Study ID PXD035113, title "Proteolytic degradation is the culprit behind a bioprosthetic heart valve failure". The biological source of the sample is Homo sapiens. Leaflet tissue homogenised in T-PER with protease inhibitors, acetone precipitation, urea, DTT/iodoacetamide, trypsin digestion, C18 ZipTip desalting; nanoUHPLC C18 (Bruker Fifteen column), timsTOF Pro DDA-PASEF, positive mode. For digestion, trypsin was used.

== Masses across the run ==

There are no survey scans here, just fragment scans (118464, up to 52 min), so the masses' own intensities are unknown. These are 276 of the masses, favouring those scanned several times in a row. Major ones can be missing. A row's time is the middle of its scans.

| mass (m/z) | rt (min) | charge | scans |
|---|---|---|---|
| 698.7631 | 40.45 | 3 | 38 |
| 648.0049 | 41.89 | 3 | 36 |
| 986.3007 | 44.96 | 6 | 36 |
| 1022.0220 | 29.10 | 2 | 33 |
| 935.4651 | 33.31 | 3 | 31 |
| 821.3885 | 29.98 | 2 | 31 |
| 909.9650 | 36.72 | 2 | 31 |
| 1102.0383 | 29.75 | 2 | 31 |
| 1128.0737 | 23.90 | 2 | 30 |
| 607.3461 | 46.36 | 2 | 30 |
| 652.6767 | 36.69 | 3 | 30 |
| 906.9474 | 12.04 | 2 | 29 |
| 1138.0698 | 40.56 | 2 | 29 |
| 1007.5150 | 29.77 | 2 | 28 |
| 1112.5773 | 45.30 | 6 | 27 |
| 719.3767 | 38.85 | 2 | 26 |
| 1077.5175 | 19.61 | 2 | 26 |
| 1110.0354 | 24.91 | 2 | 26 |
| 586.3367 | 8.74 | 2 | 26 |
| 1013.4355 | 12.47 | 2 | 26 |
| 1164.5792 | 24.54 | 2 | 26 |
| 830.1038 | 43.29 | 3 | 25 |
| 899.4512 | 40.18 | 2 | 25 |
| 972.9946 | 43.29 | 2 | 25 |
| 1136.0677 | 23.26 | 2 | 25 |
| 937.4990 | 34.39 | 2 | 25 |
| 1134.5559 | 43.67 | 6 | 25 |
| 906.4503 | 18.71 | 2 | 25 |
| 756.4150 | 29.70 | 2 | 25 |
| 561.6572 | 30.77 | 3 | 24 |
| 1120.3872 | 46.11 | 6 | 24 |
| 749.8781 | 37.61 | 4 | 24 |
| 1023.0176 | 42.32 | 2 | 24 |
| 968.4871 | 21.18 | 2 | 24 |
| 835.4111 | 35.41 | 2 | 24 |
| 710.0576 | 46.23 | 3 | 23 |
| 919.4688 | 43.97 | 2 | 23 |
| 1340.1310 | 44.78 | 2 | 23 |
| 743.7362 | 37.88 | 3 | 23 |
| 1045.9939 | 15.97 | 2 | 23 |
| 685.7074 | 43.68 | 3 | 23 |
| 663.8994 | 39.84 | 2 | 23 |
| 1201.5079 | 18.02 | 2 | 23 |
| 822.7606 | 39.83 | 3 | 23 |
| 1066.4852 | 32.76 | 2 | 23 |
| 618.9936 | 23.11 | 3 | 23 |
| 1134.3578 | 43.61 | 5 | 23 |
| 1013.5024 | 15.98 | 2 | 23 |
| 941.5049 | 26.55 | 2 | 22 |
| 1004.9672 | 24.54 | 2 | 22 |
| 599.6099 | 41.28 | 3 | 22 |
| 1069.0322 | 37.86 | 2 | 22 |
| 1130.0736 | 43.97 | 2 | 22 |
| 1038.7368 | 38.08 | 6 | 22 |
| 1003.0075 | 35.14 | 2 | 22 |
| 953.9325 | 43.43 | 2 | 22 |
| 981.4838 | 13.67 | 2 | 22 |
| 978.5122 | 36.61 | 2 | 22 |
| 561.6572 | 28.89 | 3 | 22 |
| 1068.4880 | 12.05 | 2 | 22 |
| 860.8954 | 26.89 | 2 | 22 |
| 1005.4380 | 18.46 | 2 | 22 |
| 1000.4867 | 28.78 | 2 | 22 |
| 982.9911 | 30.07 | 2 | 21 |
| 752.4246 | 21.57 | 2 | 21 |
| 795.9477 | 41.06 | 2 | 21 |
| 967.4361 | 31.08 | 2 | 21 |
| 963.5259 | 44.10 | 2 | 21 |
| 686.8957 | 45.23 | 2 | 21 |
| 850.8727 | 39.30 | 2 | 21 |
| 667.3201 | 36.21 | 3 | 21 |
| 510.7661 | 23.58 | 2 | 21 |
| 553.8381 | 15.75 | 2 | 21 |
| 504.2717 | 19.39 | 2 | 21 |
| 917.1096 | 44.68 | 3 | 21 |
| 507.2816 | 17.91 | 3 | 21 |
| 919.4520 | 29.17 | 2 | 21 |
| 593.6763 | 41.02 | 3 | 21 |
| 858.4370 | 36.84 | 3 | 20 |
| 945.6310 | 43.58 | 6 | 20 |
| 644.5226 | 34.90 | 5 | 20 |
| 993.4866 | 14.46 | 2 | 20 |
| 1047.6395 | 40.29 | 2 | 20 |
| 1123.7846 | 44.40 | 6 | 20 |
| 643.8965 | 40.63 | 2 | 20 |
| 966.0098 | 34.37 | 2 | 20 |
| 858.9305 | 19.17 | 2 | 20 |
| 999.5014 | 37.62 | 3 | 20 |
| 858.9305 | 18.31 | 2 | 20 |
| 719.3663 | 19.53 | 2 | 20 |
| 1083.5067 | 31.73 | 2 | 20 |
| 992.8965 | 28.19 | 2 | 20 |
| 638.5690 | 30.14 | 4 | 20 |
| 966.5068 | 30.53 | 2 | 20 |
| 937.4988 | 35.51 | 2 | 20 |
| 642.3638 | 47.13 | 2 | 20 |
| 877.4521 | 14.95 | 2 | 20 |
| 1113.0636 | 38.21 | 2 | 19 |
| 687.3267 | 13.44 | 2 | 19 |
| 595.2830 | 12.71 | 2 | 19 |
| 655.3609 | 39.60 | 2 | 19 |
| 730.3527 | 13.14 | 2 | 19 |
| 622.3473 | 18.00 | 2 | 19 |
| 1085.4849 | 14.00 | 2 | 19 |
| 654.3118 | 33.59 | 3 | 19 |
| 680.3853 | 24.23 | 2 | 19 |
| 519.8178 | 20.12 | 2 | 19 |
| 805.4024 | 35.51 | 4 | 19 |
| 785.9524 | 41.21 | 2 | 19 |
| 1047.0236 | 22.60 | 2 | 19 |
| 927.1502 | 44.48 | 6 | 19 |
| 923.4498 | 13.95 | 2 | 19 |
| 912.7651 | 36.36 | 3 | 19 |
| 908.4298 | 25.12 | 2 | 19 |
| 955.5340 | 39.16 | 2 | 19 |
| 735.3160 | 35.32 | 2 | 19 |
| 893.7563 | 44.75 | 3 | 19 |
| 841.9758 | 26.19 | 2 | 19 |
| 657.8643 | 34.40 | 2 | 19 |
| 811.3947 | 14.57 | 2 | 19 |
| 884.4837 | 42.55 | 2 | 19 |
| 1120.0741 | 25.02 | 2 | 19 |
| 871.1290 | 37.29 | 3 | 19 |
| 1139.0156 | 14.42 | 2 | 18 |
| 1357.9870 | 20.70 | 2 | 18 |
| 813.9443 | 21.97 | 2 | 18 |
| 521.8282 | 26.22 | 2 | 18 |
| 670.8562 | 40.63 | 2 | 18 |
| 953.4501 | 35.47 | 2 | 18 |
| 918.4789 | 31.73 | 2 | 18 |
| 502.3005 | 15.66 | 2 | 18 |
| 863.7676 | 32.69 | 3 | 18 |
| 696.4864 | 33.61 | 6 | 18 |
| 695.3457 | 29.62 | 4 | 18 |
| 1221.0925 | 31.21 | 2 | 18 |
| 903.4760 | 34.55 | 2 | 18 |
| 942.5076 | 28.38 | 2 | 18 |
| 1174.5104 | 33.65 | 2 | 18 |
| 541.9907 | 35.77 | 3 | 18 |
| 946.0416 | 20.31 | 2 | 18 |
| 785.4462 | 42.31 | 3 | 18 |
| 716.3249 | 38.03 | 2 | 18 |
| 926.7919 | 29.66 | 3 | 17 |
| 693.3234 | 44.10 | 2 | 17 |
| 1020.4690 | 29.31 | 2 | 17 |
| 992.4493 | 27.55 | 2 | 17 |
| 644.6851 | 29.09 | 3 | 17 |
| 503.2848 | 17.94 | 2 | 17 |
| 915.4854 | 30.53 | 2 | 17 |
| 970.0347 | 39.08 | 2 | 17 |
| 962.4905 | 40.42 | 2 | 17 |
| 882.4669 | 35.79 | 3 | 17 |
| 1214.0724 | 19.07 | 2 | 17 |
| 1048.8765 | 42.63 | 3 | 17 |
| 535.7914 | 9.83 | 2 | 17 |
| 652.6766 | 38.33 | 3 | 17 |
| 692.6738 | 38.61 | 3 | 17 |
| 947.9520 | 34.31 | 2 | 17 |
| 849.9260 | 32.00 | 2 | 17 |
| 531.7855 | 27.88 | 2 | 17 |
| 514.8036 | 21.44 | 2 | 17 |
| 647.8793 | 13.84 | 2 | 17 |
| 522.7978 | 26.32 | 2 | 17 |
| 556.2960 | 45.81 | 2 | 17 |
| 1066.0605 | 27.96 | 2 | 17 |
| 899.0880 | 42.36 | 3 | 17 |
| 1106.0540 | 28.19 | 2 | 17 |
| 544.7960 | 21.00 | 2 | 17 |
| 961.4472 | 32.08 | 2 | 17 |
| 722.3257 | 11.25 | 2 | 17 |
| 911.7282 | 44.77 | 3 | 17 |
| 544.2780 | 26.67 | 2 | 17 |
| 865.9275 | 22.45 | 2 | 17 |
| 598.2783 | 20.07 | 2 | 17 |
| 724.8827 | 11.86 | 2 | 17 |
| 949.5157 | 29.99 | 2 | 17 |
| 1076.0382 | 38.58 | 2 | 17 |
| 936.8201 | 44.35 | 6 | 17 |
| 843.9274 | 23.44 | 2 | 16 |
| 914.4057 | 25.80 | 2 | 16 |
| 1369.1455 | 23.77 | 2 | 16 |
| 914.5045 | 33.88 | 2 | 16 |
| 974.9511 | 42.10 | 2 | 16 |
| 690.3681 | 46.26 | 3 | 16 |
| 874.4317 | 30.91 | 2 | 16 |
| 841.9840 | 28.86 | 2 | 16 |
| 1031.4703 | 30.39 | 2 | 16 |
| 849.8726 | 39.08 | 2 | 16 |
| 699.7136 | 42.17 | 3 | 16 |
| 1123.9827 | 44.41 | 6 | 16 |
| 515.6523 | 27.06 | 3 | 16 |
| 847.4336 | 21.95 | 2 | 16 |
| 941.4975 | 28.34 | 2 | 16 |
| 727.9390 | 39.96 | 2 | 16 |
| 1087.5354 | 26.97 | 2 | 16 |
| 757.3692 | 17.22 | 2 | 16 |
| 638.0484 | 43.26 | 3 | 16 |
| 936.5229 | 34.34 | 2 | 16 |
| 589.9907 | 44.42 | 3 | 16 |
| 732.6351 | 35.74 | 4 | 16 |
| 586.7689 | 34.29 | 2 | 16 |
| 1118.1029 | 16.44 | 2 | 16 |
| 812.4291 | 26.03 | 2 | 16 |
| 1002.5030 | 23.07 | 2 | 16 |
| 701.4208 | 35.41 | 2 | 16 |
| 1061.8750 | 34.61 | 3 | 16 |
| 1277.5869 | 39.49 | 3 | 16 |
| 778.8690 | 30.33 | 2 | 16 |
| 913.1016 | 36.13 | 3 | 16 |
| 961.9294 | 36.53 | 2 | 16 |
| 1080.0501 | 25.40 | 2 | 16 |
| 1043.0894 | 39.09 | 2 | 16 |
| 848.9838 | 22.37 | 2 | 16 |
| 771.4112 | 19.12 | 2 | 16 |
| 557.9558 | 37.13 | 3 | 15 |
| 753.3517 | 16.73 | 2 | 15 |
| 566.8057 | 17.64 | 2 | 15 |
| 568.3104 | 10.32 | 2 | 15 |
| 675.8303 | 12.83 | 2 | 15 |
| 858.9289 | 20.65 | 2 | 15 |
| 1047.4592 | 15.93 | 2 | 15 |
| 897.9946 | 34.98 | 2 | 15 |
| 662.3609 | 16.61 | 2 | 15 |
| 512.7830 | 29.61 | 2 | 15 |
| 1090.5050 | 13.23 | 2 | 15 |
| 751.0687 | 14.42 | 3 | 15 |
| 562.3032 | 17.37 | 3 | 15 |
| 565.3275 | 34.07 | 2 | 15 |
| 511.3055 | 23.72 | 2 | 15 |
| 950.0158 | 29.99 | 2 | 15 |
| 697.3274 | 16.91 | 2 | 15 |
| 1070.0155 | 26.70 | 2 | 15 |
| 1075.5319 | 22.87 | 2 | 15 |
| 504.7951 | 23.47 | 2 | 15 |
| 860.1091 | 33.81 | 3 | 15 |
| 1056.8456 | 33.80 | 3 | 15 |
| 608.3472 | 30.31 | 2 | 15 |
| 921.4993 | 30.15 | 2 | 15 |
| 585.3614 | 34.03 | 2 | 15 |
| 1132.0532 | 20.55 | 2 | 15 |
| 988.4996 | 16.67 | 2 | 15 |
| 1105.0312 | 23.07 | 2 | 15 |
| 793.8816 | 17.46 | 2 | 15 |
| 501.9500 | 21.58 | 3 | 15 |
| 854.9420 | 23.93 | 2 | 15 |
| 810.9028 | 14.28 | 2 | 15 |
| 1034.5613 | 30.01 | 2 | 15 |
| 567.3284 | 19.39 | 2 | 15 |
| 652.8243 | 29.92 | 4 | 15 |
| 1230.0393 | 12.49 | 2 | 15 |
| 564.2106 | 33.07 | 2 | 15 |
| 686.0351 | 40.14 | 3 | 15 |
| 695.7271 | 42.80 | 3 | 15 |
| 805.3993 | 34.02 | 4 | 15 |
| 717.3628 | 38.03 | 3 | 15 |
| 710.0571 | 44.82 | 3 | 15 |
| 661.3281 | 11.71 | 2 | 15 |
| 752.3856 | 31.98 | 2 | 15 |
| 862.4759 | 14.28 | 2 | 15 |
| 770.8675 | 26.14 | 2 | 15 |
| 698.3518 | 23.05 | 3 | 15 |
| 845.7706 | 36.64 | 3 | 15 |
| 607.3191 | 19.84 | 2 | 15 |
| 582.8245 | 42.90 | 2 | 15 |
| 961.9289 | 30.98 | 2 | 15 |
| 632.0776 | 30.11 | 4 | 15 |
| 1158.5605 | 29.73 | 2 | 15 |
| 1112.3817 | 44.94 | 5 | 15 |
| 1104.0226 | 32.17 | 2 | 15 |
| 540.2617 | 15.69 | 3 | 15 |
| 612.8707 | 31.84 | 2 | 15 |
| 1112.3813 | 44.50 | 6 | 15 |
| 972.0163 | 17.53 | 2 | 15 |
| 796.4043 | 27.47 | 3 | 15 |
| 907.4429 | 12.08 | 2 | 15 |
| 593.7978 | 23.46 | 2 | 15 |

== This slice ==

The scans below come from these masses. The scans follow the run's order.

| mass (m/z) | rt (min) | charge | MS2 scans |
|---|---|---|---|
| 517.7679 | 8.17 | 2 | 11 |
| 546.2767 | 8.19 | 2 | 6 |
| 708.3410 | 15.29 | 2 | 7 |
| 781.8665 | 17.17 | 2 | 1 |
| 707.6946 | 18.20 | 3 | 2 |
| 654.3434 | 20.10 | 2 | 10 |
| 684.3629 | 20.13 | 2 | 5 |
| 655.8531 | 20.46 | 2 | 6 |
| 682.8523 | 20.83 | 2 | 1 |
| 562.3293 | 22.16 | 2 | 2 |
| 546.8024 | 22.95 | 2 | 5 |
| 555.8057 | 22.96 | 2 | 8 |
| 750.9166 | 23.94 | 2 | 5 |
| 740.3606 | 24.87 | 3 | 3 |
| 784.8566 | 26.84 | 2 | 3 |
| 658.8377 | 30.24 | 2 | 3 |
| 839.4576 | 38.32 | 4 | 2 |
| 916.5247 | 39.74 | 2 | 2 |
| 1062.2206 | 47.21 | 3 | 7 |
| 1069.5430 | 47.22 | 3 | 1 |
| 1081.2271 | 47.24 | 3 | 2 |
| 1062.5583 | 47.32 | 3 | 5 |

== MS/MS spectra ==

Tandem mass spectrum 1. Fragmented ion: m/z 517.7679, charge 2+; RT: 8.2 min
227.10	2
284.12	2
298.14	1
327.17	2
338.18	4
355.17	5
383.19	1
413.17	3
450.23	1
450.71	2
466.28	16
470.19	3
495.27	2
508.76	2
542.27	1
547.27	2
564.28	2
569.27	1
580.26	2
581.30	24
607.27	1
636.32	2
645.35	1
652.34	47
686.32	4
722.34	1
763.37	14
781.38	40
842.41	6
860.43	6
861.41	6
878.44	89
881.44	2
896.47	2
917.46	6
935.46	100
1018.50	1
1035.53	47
Fragment ions: 338.18 y2 +YR | 466.28 y3 +K | 581.30 y4 +D | 652.34 y5 +A | 781.38 y6 +E | 878.44 y7 +P | 935.46 y8 +G | 383.19 b4 | 860.43 b8 | 564.28 y4-17 | 763.37 y6-18 | 861.41 y7-17 | 917.46 y8-18 | 842.41 b8-18 | 508.76 precursor-18(2+) | 227.10 PE internal | 284.12 GPE internal | 298.14 PEA internal | 413.17 PEAD internal
Candidate: VGPEADKYR (prob. 99%)

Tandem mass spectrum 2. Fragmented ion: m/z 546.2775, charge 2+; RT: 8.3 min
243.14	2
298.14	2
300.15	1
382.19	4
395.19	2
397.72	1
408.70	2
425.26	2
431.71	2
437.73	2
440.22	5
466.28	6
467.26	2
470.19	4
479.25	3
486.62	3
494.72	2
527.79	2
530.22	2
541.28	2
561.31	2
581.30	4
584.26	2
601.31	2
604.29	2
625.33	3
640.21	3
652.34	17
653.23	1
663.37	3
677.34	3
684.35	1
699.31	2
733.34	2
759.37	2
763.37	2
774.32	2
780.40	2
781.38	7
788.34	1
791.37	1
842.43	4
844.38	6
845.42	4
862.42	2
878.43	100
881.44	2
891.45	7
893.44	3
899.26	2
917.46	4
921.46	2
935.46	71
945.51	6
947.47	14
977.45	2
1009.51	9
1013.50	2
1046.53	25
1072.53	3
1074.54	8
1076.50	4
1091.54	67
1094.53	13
Fragment ions: nothing assigned
Candidate: none found

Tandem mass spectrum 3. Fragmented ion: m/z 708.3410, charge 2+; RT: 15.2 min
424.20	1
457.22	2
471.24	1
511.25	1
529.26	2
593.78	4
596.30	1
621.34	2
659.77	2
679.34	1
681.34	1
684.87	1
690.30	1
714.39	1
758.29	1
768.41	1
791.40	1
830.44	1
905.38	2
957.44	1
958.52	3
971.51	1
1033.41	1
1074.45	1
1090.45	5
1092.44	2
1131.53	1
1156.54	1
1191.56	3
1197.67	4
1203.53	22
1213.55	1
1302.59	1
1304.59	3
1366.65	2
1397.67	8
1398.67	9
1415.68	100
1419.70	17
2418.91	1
Fragment ions: 511.25 y5 | 905.38 y8 +EQD[Cation:Na] | 1033.41 y9 +Q | 1090.45 y10 +G | 1203.53 y11 +L | 1302.59 y12 +V | 768.41 b7 | 758.29 y7-18 | 1415.68 precursor
Candidate: IVLGQEQDSYGGK with a sodium ion in place of a proton (+21.982 Da) (unlocalised) (prob. 90%)

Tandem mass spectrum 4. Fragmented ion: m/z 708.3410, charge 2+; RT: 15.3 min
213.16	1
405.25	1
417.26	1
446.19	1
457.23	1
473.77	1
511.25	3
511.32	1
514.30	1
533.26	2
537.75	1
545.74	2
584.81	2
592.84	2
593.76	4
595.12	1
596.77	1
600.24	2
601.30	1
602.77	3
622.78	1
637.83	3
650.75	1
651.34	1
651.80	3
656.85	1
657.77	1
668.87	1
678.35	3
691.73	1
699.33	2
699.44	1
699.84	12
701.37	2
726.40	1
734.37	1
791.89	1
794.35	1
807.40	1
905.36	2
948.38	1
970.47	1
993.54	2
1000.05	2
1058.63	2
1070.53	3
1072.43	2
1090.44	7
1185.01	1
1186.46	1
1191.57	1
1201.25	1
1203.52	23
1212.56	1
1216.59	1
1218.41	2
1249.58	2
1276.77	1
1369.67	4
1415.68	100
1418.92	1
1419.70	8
Same precursor as scan 3 and at about the same time. A modification may sit on another residue here, which would move the fragments between the two sites. Recurring here: that scan's y5, y8, y10 and y11.
Fragment ions: 511.25 y5 | 905.36 y8 +E[Cation:Na]QD | 1090.44 y10 +GQ | 1203.52 y11 +L | 651.80 y12(2+) +V | 213.16 b2 +IV | 511.32 b5 +LGQ | 1212.56 b11 | 1072.43 y10-18 | 593.76 y11-17(2+) | 699.33 precursor-18(2+) | 699.84 precursor-17(2+) | 1415.68 precursor
Candidate: IVLGQEQDSYGGK with a sodium ion in place of a proton (+21.982 Da) (unlocalised) (prob. 90%)

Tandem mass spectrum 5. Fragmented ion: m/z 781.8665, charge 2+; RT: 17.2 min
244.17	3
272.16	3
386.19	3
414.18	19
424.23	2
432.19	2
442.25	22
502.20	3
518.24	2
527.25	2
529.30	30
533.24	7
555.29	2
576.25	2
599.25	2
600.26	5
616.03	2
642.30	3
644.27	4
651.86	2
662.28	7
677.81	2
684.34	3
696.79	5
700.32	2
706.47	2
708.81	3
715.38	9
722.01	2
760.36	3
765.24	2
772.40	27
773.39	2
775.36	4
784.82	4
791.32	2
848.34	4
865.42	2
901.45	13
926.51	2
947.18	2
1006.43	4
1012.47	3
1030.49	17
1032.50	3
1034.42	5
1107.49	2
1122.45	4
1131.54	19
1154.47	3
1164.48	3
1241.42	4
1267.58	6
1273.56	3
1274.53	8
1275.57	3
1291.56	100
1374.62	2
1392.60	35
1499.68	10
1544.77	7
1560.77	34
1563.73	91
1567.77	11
Fragment ions: 244.17 y2 +PK | 529.30 y5 +SPT | 715.38 y6 +W | 772.40 y7 +G | 901.45 y8 +E | 1030.49 y9 +E | 1131.54 y10 +T | 1291.56 y11 +C[Carbamidomethyl] | 1392.60 y12 +T | 272.16 b2 +[Carbamidomethyl]-IT | 432.19 b3 +C[Carbamidomethyl] | 533.24 b4 +T | 662.28 b5 +E | 791.32 b6 +E | 848.34 b7 +G | 1034.42 b8 +W | 1012.47 y9-18 | 1273.56 y11-18 | 1274.53 y11-17 | 1374.62 y12-18 | 414.18 b3-18 | 644.27 b5-18 | 1006.43 a8
Candidate: [Carbamidomethyl]-ITC[Carbamidomethyl]TEEGWSPTPK (prob. 75%)

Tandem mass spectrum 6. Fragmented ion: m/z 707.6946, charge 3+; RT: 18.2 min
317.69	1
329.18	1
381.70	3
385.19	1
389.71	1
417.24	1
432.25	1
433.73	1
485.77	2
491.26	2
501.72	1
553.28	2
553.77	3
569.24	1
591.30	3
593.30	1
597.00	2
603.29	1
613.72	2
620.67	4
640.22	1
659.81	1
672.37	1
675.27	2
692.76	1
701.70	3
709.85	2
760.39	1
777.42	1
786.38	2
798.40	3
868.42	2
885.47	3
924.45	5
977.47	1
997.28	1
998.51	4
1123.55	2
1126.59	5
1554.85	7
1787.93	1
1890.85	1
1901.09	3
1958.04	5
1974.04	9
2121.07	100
Fragment ions: 924.45 y8 | 1123.55 y10 +QA | 798.40 b7 | 998.51 b9 +SL | 1126.59 b10 +Q | 777.42 b14(2+) | 1787.93 b16 +PH | 1974.04 b18 +AD | 977.47 y9-18 | 553.28 y10-18(2+) | 553.77 y10-17(2+) | 868.42 b8-17 | 491.26 b9-17(2+) | 885.47 b16-18(2+) | 701.70 precursor-18(3+) | 2121.07 precursor | 329.18 SLQ internal
Candidate: VLRENADSLQASLRPHADE (prob. 90%)

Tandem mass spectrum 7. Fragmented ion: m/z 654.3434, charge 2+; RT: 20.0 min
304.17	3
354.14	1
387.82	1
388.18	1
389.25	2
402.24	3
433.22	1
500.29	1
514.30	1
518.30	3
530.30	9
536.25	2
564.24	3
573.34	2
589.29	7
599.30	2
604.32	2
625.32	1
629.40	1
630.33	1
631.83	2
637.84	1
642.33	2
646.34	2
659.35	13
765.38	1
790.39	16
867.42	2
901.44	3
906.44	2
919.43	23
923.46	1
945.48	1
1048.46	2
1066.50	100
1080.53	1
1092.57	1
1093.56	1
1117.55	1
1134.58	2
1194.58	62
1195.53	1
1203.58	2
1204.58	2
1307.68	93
Fragment ions: 402.24 y3 +NLR | 530.30 y4 +Q | 659.35 y5 +E | 790.39 y6 +M | 919.43 y7 +E | 1066.50 y8 +F | 1194.58 y9 +K | 389.25 b3 +IKF | 518.30 b4 +E | 906.44 b7 +MEQ | 642.33 y5-17 | 589.29 y9-17(2+) | 500.29 b4-18 | 1307.68 precursor | 536.25 KFEM internal
Candidate: IKFEMEQNLR (prob. 99%)

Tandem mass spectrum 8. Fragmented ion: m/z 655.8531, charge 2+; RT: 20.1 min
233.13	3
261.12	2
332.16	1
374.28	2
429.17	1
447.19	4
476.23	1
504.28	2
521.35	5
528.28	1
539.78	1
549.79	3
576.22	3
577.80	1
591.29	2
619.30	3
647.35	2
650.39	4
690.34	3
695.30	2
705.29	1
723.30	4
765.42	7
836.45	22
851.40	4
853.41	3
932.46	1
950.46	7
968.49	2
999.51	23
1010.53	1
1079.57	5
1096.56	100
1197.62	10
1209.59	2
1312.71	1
Fragment ions: 374.28 y3 +KVK | 521.35 y4 +F | 650.39 y5 +E | 765.42 y6 +D | 836.45 y7 +A | 999.51 y8 +Y | 1096.56 y9 +P | 1197.62 y10 +T | 539.78 y9-18(2+) | 528.28 b5-18 | 233.13 PY-28 internal | 261.12 PY internal | 332.16 PYA internal | 447.19 PYAD internal | 504.28 EFKV internal | 723.30 PYADEF internal
Candidate: LTPYADEFKVK (prob. 99%)

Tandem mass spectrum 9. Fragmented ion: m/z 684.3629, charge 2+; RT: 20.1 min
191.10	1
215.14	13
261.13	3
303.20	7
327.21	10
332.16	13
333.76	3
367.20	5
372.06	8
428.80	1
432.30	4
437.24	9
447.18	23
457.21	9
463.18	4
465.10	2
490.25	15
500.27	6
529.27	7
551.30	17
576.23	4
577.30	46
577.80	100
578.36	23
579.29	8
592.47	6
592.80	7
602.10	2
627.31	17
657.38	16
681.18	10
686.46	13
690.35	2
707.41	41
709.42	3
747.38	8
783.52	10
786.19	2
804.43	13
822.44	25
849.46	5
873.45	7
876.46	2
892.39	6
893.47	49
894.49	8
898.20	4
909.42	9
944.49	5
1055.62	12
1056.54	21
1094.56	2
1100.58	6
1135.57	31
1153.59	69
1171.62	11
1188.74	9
Fragment ions: 303.20 y2 +VK[Carbamidomethyl] | 578.36 y4 +FK | 707.41 y5 +E | 822.44 y6 +D | 893.47 y7 +A | 1056.54 y8 +Y | 1153.59 y9 +P | 577.30 y9(2+) | 215.14 b2 +LT | 804.43 y6-18 | 1135.57 y9-18 | 576.23 PYADE internal
Candidate: LTPYADEFKVK[Carbamidomethyl] (prob. 35%) / LTPYADEFK[Carbamidomethyl]VK (prob. 25%)
The fragments leave the site open.

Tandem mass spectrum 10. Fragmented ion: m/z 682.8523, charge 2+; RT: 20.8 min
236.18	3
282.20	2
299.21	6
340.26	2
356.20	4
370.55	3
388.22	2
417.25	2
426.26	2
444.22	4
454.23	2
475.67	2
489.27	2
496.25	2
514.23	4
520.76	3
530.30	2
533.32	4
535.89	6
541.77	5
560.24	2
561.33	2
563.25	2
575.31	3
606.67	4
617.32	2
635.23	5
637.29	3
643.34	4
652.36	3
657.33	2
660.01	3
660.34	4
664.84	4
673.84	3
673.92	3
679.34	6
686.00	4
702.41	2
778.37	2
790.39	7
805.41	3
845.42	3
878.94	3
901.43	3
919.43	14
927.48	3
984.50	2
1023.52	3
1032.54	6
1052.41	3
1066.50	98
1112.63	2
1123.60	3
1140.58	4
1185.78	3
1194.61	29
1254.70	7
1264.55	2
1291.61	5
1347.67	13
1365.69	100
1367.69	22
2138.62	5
Compared with scan 7, this peptide measures about 57.02 Da heavier. The peaks in common include scan 7's y4, y6, y7, y8 and y9. Moved by the same mass: that scan's b4 to 575.31.
Fragment ions: 530.30 y4 | 790.39 y6 +ME | 919.43 y7 +E | 1066.50 y8 +F | 1194.61 y9 +K | 299.21 b2 +[Carbamidomethyl]-IK | 575.31 b4 +FE | 901.43 y7-18
Candidate: [Carbamidomethyl]-IKFEMEQNLR (prob. 70%) / IK[Carbamidomethyl]FEMEQNLR (prob. 10%)
The fragments leave the site open.

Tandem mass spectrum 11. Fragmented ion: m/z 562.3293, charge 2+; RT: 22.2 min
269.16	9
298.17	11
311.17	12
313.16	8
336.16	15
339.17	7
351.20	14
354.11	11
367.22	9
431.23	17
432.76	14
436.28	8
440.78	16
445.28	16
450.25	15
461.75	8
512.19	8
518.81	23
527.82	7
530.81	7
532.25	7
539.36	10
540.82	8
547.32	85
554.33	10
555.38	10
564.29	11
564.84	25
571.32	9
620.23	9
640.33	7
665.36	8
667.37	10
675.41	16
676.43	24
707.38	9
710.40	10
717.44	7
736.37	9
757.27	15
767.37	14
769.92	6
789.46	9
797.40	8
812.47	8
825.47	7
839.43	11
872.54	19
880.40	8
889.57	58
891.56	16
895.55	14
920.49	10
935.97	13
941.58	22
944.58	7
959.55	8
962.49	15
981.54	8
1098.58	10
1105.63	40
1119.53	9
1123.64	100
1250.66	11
Fragment ions: 351.20 y3 +GFK | 547.32 y5 +PV | 675.41 y6 +K | 889.57 y8 +TI | 445.28 y8(2+) | 518.81 y9(2+) +F | 336.16 b3 +SFT | 872.54 y8-17 | 436.28 y8-18(2+) | 431.23 b4-18 | 812.47 b8-18 | 959.55 b9-18
Candidate: SFTIKPVGFK (prob. 99%)

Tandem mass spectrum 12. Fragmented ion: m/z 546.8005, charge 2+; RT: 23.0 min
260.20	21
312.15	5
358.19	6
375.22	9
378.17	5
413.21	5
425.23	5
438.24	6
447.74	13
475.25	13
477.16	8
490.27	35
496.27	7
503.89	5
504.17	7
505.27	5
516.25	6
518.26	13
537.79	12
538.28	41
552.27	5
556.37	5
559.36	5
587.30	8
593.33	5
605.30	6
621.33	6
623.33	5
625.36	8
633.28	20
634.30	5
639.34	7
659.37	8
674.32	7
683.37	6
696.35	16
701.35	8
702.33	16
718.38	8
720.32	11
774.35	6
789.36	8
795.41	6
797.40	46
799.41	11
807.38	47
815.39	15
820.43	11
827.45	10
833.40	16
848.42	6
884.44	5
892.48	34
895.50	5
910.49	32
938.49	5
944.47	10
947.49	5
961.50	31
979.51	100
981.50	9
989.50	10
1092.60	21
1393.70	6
Fragment ions: 260.20 y2 +LK | 375.22 y3 +D | 538.28 y4 +Y | 639.34 y5 +T | 696.35 y6 +G | 797.40 y7 +T | 910.49 y8 +I | 979.51 y9 +S[Dehydrated] | 490.27 y9(2+) | 718.38 b7 | 833.40 b8 +D | 621.33 y5-18 | 892.48 y8-18 | 961.50 y9-18 | 815.39 b8-18 | 537.79 precursor-18(2+) | 1092.60 precursor
Candidate: LS[Dehydrated]ITGTYDLK (prob. 90%)

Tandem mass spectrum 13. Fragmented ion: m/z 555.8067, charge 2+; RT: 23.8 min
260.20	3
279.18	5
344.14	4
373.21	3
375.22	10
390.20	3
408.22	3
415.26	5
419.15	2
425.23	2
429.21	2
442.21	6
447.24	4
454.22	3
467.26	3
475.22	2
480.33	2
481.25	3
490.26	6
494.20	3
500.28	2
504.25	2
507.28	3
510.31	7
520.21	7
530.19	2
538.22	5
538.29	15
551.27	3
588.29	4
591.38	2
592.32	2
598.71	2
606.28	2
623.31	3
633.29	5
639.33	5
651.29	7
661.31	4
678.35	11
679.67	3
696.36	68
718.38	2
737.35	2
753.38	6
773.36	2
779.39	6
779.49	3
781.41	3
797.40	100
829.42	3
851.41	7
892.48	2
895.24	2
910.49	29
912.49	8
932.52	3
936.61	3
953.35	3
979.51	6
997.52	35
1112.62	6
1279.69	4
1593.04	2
Relative to scan 12, this peptide measures about 18.01 Da heavier. The peaks in common include that scan's y2, y3, y4, y5, y6, y7 and y8. Moved by the same mass: scan 12's b8 to 851.41, y9 to 997.52.
Fragment ions: 260.20 y2 +LK | 375.22 y3 +D | 538.29 y4 +Y | 639.33 y5 +T | 696.36 y6 +G | 797.40 y7 +T | 910.49 y8 +I | 997.52 y9 +S | 415.26 b4 | 851.41 b8 | 678.35 y6-18 | 779.39 y7-18 | 390.20 y7-18(2+) | 892.48 y8-18 | 447.24 y8-17(2+) | 979.51 y9-18 | 490.26 y9-18(2+) | 718.38 b7-18 | 373.21 ITGT internal
Candidate: LSITGTYDLK (prob. 99%)

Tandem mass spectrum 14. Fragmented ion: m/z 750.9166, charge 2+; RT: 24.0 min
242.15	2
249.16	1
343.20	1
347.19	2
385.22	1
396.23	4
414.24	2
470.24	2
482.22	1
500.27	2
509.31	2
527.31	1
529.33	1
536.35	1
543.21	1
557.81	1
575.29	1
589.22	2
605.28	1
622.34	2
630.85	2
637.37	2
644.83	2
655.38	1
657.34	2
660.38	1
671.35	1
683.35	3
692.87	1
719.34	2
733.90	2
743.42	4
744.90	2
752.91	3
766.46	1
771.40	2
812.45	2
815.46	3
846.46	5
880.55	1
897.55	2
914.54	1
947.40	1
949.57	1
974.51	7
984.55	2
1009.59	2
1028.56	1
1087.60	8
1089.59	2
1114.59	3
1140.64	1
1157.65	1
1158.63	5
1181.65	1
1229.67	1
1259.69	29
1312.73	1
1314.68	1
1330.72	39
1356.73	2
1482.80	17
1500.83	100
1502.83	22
Fragment ions: 347.19 y3 +AEK | 605.28 y5 +EE | 846.46 y7 +KL | 974.51 y8 +Q | 1087.60 y9 +L | 1158.63 y10 +A | 1259.69 y11 +T | 1330.72 y12 +A | 242.15 b2 +[Carbamidomethyl]-LA | 343.20 b3 +T | 414.24 b4 +A | 527.31 b5 +L | 655.38 b6 +Q | 1140.64 y10-18 | 1312.73 y12-18 | 657.34 y12-17(2+) | 396.23 b4-18 | 509.31 b5-18 | 637.37 b6-18 | 1500.83 precursor | 500.27 KLEE internal
Candidate: [Carbamidomethyl]-LATALQKLEEAEK (prob. 75%)

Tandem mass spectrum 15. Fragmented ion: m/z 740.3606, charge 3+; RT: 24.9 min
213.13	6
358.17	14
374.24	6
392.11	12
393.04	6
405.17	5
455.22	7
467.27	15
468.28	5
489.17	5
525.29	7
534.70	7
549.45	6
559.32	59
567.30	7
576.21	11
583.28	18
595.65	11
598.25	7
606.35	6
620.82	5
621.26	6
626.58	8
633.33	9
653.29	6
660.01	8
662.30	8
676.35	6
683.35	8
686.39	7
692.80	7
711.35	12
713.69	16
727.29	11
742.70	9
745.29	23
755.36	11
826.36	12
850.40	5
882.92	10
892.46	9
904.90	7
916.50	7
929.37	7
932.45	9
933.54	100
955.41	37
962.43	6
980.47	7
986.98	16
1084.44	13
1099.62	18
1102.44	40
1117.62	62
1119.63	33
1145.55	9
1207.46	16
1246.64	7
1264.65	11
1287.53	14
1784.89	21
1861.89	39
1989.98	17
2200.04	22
Fragment ions: 1264.65 y10 | 711.35 b6 | 826.36 b7 +D | 955.41 b8 +E | 1084.44 b9 +E | 1117.62 y9-18 | 559.32 y9-18(2+) | 1246.64 y10-18 | 405.17 b7-17(2+)
Candidate: SQKGYFDEEDVLYNISRR (prob. 60%)

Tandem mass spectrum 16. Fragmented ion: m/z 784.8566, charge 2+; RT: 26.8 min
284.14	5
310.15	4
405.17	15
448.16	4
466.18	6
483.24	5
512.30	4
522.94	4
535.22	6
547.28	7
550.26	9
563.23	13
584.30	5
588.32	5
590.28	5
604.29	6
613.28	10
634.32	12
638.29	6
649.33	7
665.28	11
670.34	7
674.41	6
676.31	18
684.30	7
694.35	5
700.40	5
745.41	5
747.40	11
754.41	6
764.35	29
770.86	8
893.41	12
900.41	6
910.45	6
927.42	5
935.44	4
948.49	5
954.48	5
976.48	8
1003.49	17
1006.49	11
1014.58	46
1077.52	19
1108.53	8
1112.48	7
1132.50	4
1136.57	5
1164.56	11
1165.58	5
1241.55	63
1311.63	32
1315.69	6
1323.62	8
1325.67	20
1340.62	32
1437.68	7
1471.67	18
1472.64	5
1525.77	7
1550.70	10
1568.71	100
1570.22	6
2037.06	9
Fragment ions: nothing assigned
Candidate: no reliable match

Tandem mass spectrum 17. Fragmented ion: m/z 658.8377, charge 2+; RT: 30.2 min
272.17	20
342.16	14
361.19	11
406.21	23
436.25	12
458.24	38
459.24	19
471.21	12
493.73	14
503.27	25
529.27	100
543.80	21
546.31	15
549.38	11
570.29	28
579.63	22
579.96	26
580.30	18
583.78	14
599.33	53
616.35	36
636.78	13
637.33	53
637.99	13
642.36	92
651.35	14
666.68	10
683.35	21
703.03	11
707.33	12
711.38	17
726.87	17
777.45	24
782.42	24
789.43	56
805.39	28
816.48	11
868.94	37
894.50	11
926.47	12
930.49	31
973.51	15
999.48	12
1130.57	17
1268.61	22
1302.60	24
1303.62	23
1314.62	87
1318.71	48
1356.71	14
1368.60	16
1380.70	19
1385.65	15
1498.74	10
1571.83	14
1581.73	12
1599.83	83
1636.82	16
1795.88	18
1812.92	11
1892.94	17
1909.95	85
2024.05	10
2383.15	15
Fragment ions: nothing assigned
Candidate: unassigned

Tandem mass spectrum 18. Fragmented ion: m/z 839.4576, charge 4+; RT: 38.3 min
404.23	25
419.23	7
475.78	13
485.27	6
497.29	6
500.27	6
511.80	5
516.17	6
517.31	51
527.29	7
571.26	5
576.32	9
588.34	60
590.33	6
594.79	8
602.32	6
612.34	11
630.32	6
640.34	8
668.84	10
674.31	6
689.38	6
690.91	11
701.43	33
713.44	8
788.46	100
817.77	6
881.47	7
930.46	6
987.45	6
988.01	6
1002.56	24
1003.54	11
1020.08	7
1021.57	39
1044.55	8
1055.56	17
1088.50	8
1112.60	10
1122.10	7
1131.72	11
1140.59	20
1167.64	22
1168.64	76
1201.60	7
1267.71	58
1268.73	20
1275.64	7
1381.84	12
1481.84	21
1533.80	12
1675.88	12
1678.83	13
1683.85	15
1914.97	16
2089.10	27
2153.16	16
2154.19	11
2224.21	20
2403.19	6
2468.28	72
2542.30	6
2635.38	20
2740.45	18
Fragment ions: 404.23 y3 +TQR | 517.31 y4 +L | 588.34 y5 +A | 701.43 y6 +L | 788.46 y7 +S | 1002.56 y9 +DV | 988.01 y19(2+) | 1044.55 y20(2+) +I | 1167.64 y22(2+) +FV | 612.34 b5 | 419.23 b7(2+) +PQ | 475.78 b8(2+) +I | 1021.57 b9 +A | 1168.64 b10 +F | 1267.71 b11 +V | 690.91 b12(2+) +I | 1481.84 b13 +T | 1020.08 b19(2+) | 2154.19 b20 +D | 2468.28 b23 +AQD | 1112.60 y10-18 | 576.32 b10-17(2+) | 1275.64 b24-17(2+)
Candidate: LDQRVPQIAFVITGGKSVEDAQDVSLALTQR (prob. 99%)

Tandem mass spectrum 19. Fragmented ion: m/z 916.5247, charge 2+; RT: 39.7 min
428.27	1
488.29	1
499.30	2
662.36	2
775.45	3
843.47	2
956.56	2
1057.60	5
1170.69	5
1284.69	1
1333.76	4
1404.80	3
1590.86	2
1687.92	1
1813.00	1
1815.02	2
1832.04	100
Fragment ions: 488.29 y4 | 843.47 y7 +NQL | 956.56 y8 +I | 1057.60 y9 +T | 1170.69 y10 +L | 1333.76 y11 +Y | 1404.80 y12 +A | 1590.86 y13 +W | 428.27 b3 +KLW | 499.30 b4 +A | 662.36 b5 +Y | 775.45 b6 +L | 1832.04 precursor
Candidate: KLWAYLTINQLLAER (prob. 99%)

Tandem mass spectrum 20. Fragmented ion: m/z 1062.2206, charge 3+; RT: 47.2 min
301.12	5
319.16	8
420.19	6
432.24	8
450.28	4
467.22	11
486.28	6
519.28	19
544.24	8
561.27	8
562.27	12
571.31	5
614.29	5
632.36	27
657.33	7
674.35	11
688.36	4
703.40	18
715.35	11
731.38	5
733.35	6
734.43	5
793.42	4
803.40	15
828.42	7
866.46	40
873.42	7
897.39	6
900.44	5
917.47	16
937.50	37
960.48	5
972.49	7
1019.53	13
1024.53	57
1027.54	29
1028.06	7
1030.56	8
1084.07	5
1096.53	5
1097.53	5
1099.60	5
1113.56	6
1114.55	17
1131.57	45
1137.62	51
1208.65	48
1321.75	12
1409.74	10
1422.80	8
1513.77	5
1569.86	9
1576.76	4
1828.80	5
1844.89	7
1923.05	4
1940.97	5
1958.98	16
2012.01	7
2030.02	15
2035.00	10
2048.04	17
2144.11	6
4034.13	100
Fragment ions: 319.16 y3 +GDK | 432.24 y4 +L | 519.28 y5 +S | 632.36 y6 +L | 703.40 y7 +A | 866.46 y8 +Y | 937.50 y9 +A | 1024.53 y10 +S | 1137.62 y11 +I | 1208.65 y12 +A | 1321.75 y13 +L | 1422.80 y14 +T | 1569.86 y15 +F | 1027.54 y20(2+) | 1084.07 y21(2+) +L | 561.27 b5 | 674.35 b6 +L | 803.40 b7 +E | 1131.57 b10 +NTL | 2048.04 b19 | 544.24 b5-17 | 657.33 b6-17 | 1113.56 b10-18 | 1114.55 b10-17 | 1958.98 b18-18 | 2030.02 b19-18 | 2144.11 b20-17
Candidate: ADNFLLENTLPAQSTFTLAISAYALSLGDK (prob. 99%)

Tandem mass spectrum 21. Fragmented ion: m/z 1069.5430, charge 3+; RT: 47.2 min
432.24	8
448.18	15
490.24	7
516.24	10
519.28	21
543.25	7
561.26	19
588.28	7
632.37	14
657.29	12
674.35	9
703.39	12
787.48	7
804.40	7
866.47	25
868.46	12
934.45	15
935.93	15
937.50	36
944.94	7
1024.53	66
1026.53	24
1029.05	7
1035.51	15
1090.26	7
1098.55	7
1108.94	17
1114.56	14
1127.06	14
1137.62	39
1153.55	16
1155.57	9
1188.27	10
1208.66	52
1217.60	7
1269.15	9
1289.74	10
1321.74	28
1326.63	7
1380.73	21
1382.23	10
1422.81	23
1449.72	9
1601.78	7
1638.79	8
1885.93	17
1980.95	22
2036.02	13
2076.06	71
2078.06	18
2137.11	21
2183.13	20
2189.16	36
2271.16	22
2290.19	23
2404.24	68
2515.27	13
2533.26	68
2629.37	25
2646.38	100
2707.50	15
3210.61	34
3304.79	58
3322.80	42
Fragment ions: nothing assigned
Candidate: none found

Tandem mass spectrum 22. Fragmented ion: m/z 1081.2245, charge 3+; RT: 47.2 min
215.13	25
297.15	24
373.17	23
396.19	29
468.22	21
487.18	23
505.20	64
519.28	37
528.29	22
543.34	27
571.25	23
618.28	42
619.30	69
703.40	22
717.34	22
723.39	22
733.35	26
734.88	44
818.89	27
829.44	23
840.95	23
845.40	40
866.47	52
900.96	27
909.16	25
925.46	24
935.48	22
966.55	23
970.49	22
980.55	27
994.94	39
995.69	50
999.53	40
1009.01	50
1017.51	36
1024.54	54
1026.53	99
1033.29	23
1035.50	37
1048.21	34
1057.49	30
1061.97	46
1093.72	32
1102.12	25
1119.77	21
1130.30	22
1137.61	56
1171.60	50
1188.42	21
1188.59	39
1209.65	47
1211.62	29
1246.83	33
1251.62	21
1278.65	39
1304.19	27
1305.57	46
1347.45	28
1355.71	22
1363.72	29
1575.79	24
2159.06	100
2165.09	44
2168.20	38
Fragment ions: 519.28 y5 | 703.40 y7 +AL | 866.47 y8 +Y | 1024.54 y10 +SA | 1137.61 y11 +I | 505.20 b4 | 618.28 b5 +L | 1188.59 b10 | 970.49 y19-17(2+) | 1304.19 y25-17(2+) | 1057.49 b9-18
Candidate: [Carbamidomethyl]-ADNFLLENTLPAQSTFTLAISAYALSLGDK (prob. 35%)

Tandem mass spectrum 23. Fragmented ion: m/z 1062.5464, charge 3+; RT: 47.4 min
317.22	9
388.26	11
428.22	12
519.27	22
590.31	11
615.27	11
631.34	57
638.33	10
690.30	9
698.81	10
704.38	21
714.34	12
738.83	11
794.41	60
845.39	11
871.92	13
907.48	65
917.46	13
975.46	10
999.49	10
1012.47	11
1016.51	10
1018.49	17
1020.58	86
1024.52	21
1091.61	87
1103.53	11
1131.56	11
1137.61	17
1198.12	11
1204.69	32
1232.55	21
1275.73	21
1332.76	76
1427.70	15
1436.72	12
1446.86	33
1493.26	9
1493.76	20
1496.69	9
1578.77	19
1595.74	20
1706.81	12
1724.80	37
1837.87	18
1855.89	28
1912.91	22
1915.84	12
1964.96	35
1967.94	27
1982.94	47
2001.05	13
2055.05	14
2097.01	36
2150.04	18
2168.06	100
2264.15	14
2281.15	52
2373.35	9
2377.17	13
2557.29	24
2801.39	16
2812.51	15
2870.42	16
Fragment ions: nothing assigned
Candidate: no reliable match

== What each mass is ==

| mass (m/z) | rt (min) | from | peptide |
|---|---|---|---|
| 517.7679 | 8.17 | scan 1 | VGPEADKYR |
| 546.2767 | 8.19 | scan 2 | unknown |
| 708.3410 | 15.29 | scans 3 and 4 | IVLGQEQDSYGGK plus a sodium ion in place of a proton (+21.982 Da), site not determined |
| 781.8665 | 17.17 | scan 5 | [Carbamidomethyl]-ITC[Carbamidomethyl]TEEGWSPTPK (uncertain) |
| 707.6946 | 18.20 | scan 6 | VLRENADSLQASLRPHADE |
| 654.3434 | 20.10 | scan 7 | IKFEMEQNLR |
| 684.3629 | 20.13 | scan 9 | LTPYADEFKVK[Carbamidomethyl] (only a guess) |
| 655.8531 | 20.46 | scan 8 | LTPYADEFKVK |
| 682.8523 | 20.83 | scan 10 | [Carbamidomethyl]-IKFEMEQNLR (uncertain) |
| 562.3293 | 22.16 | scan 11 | SFTIKPVGFK |
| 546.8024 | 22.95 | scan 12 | LS[Dehydrated]ITGTYDLK |
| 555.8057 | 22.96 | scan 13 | LSITGTYDLK |
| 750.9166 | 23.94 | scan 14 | [Carbamidomethyl]-LATALQKLEEAEK (uncertain) |
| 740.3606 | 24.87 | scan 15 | SQKGYFDEEDVLYNISRR (uncertain) |
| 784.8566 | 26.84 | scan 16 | unknown |
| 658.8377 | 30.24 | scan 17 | unknown |
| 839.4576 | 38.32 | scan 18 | LDQRVPQIAFVITGGKSVEDAQDVSLALTQR |
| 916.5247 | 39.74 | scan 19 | KLWAYLTINQLLAER |
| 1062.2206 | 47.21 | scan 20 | ADNFLLENTLPAQSTFTLAISAYALSLGDK |
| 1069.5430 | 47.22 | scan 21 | unknown |
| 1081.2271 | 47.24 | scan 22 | [Carbamidomethyl]-ADNFLLENTLPAQSTFTLAISAYALSLGDK (only a guess) |
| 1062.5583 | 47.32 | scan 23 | unknown |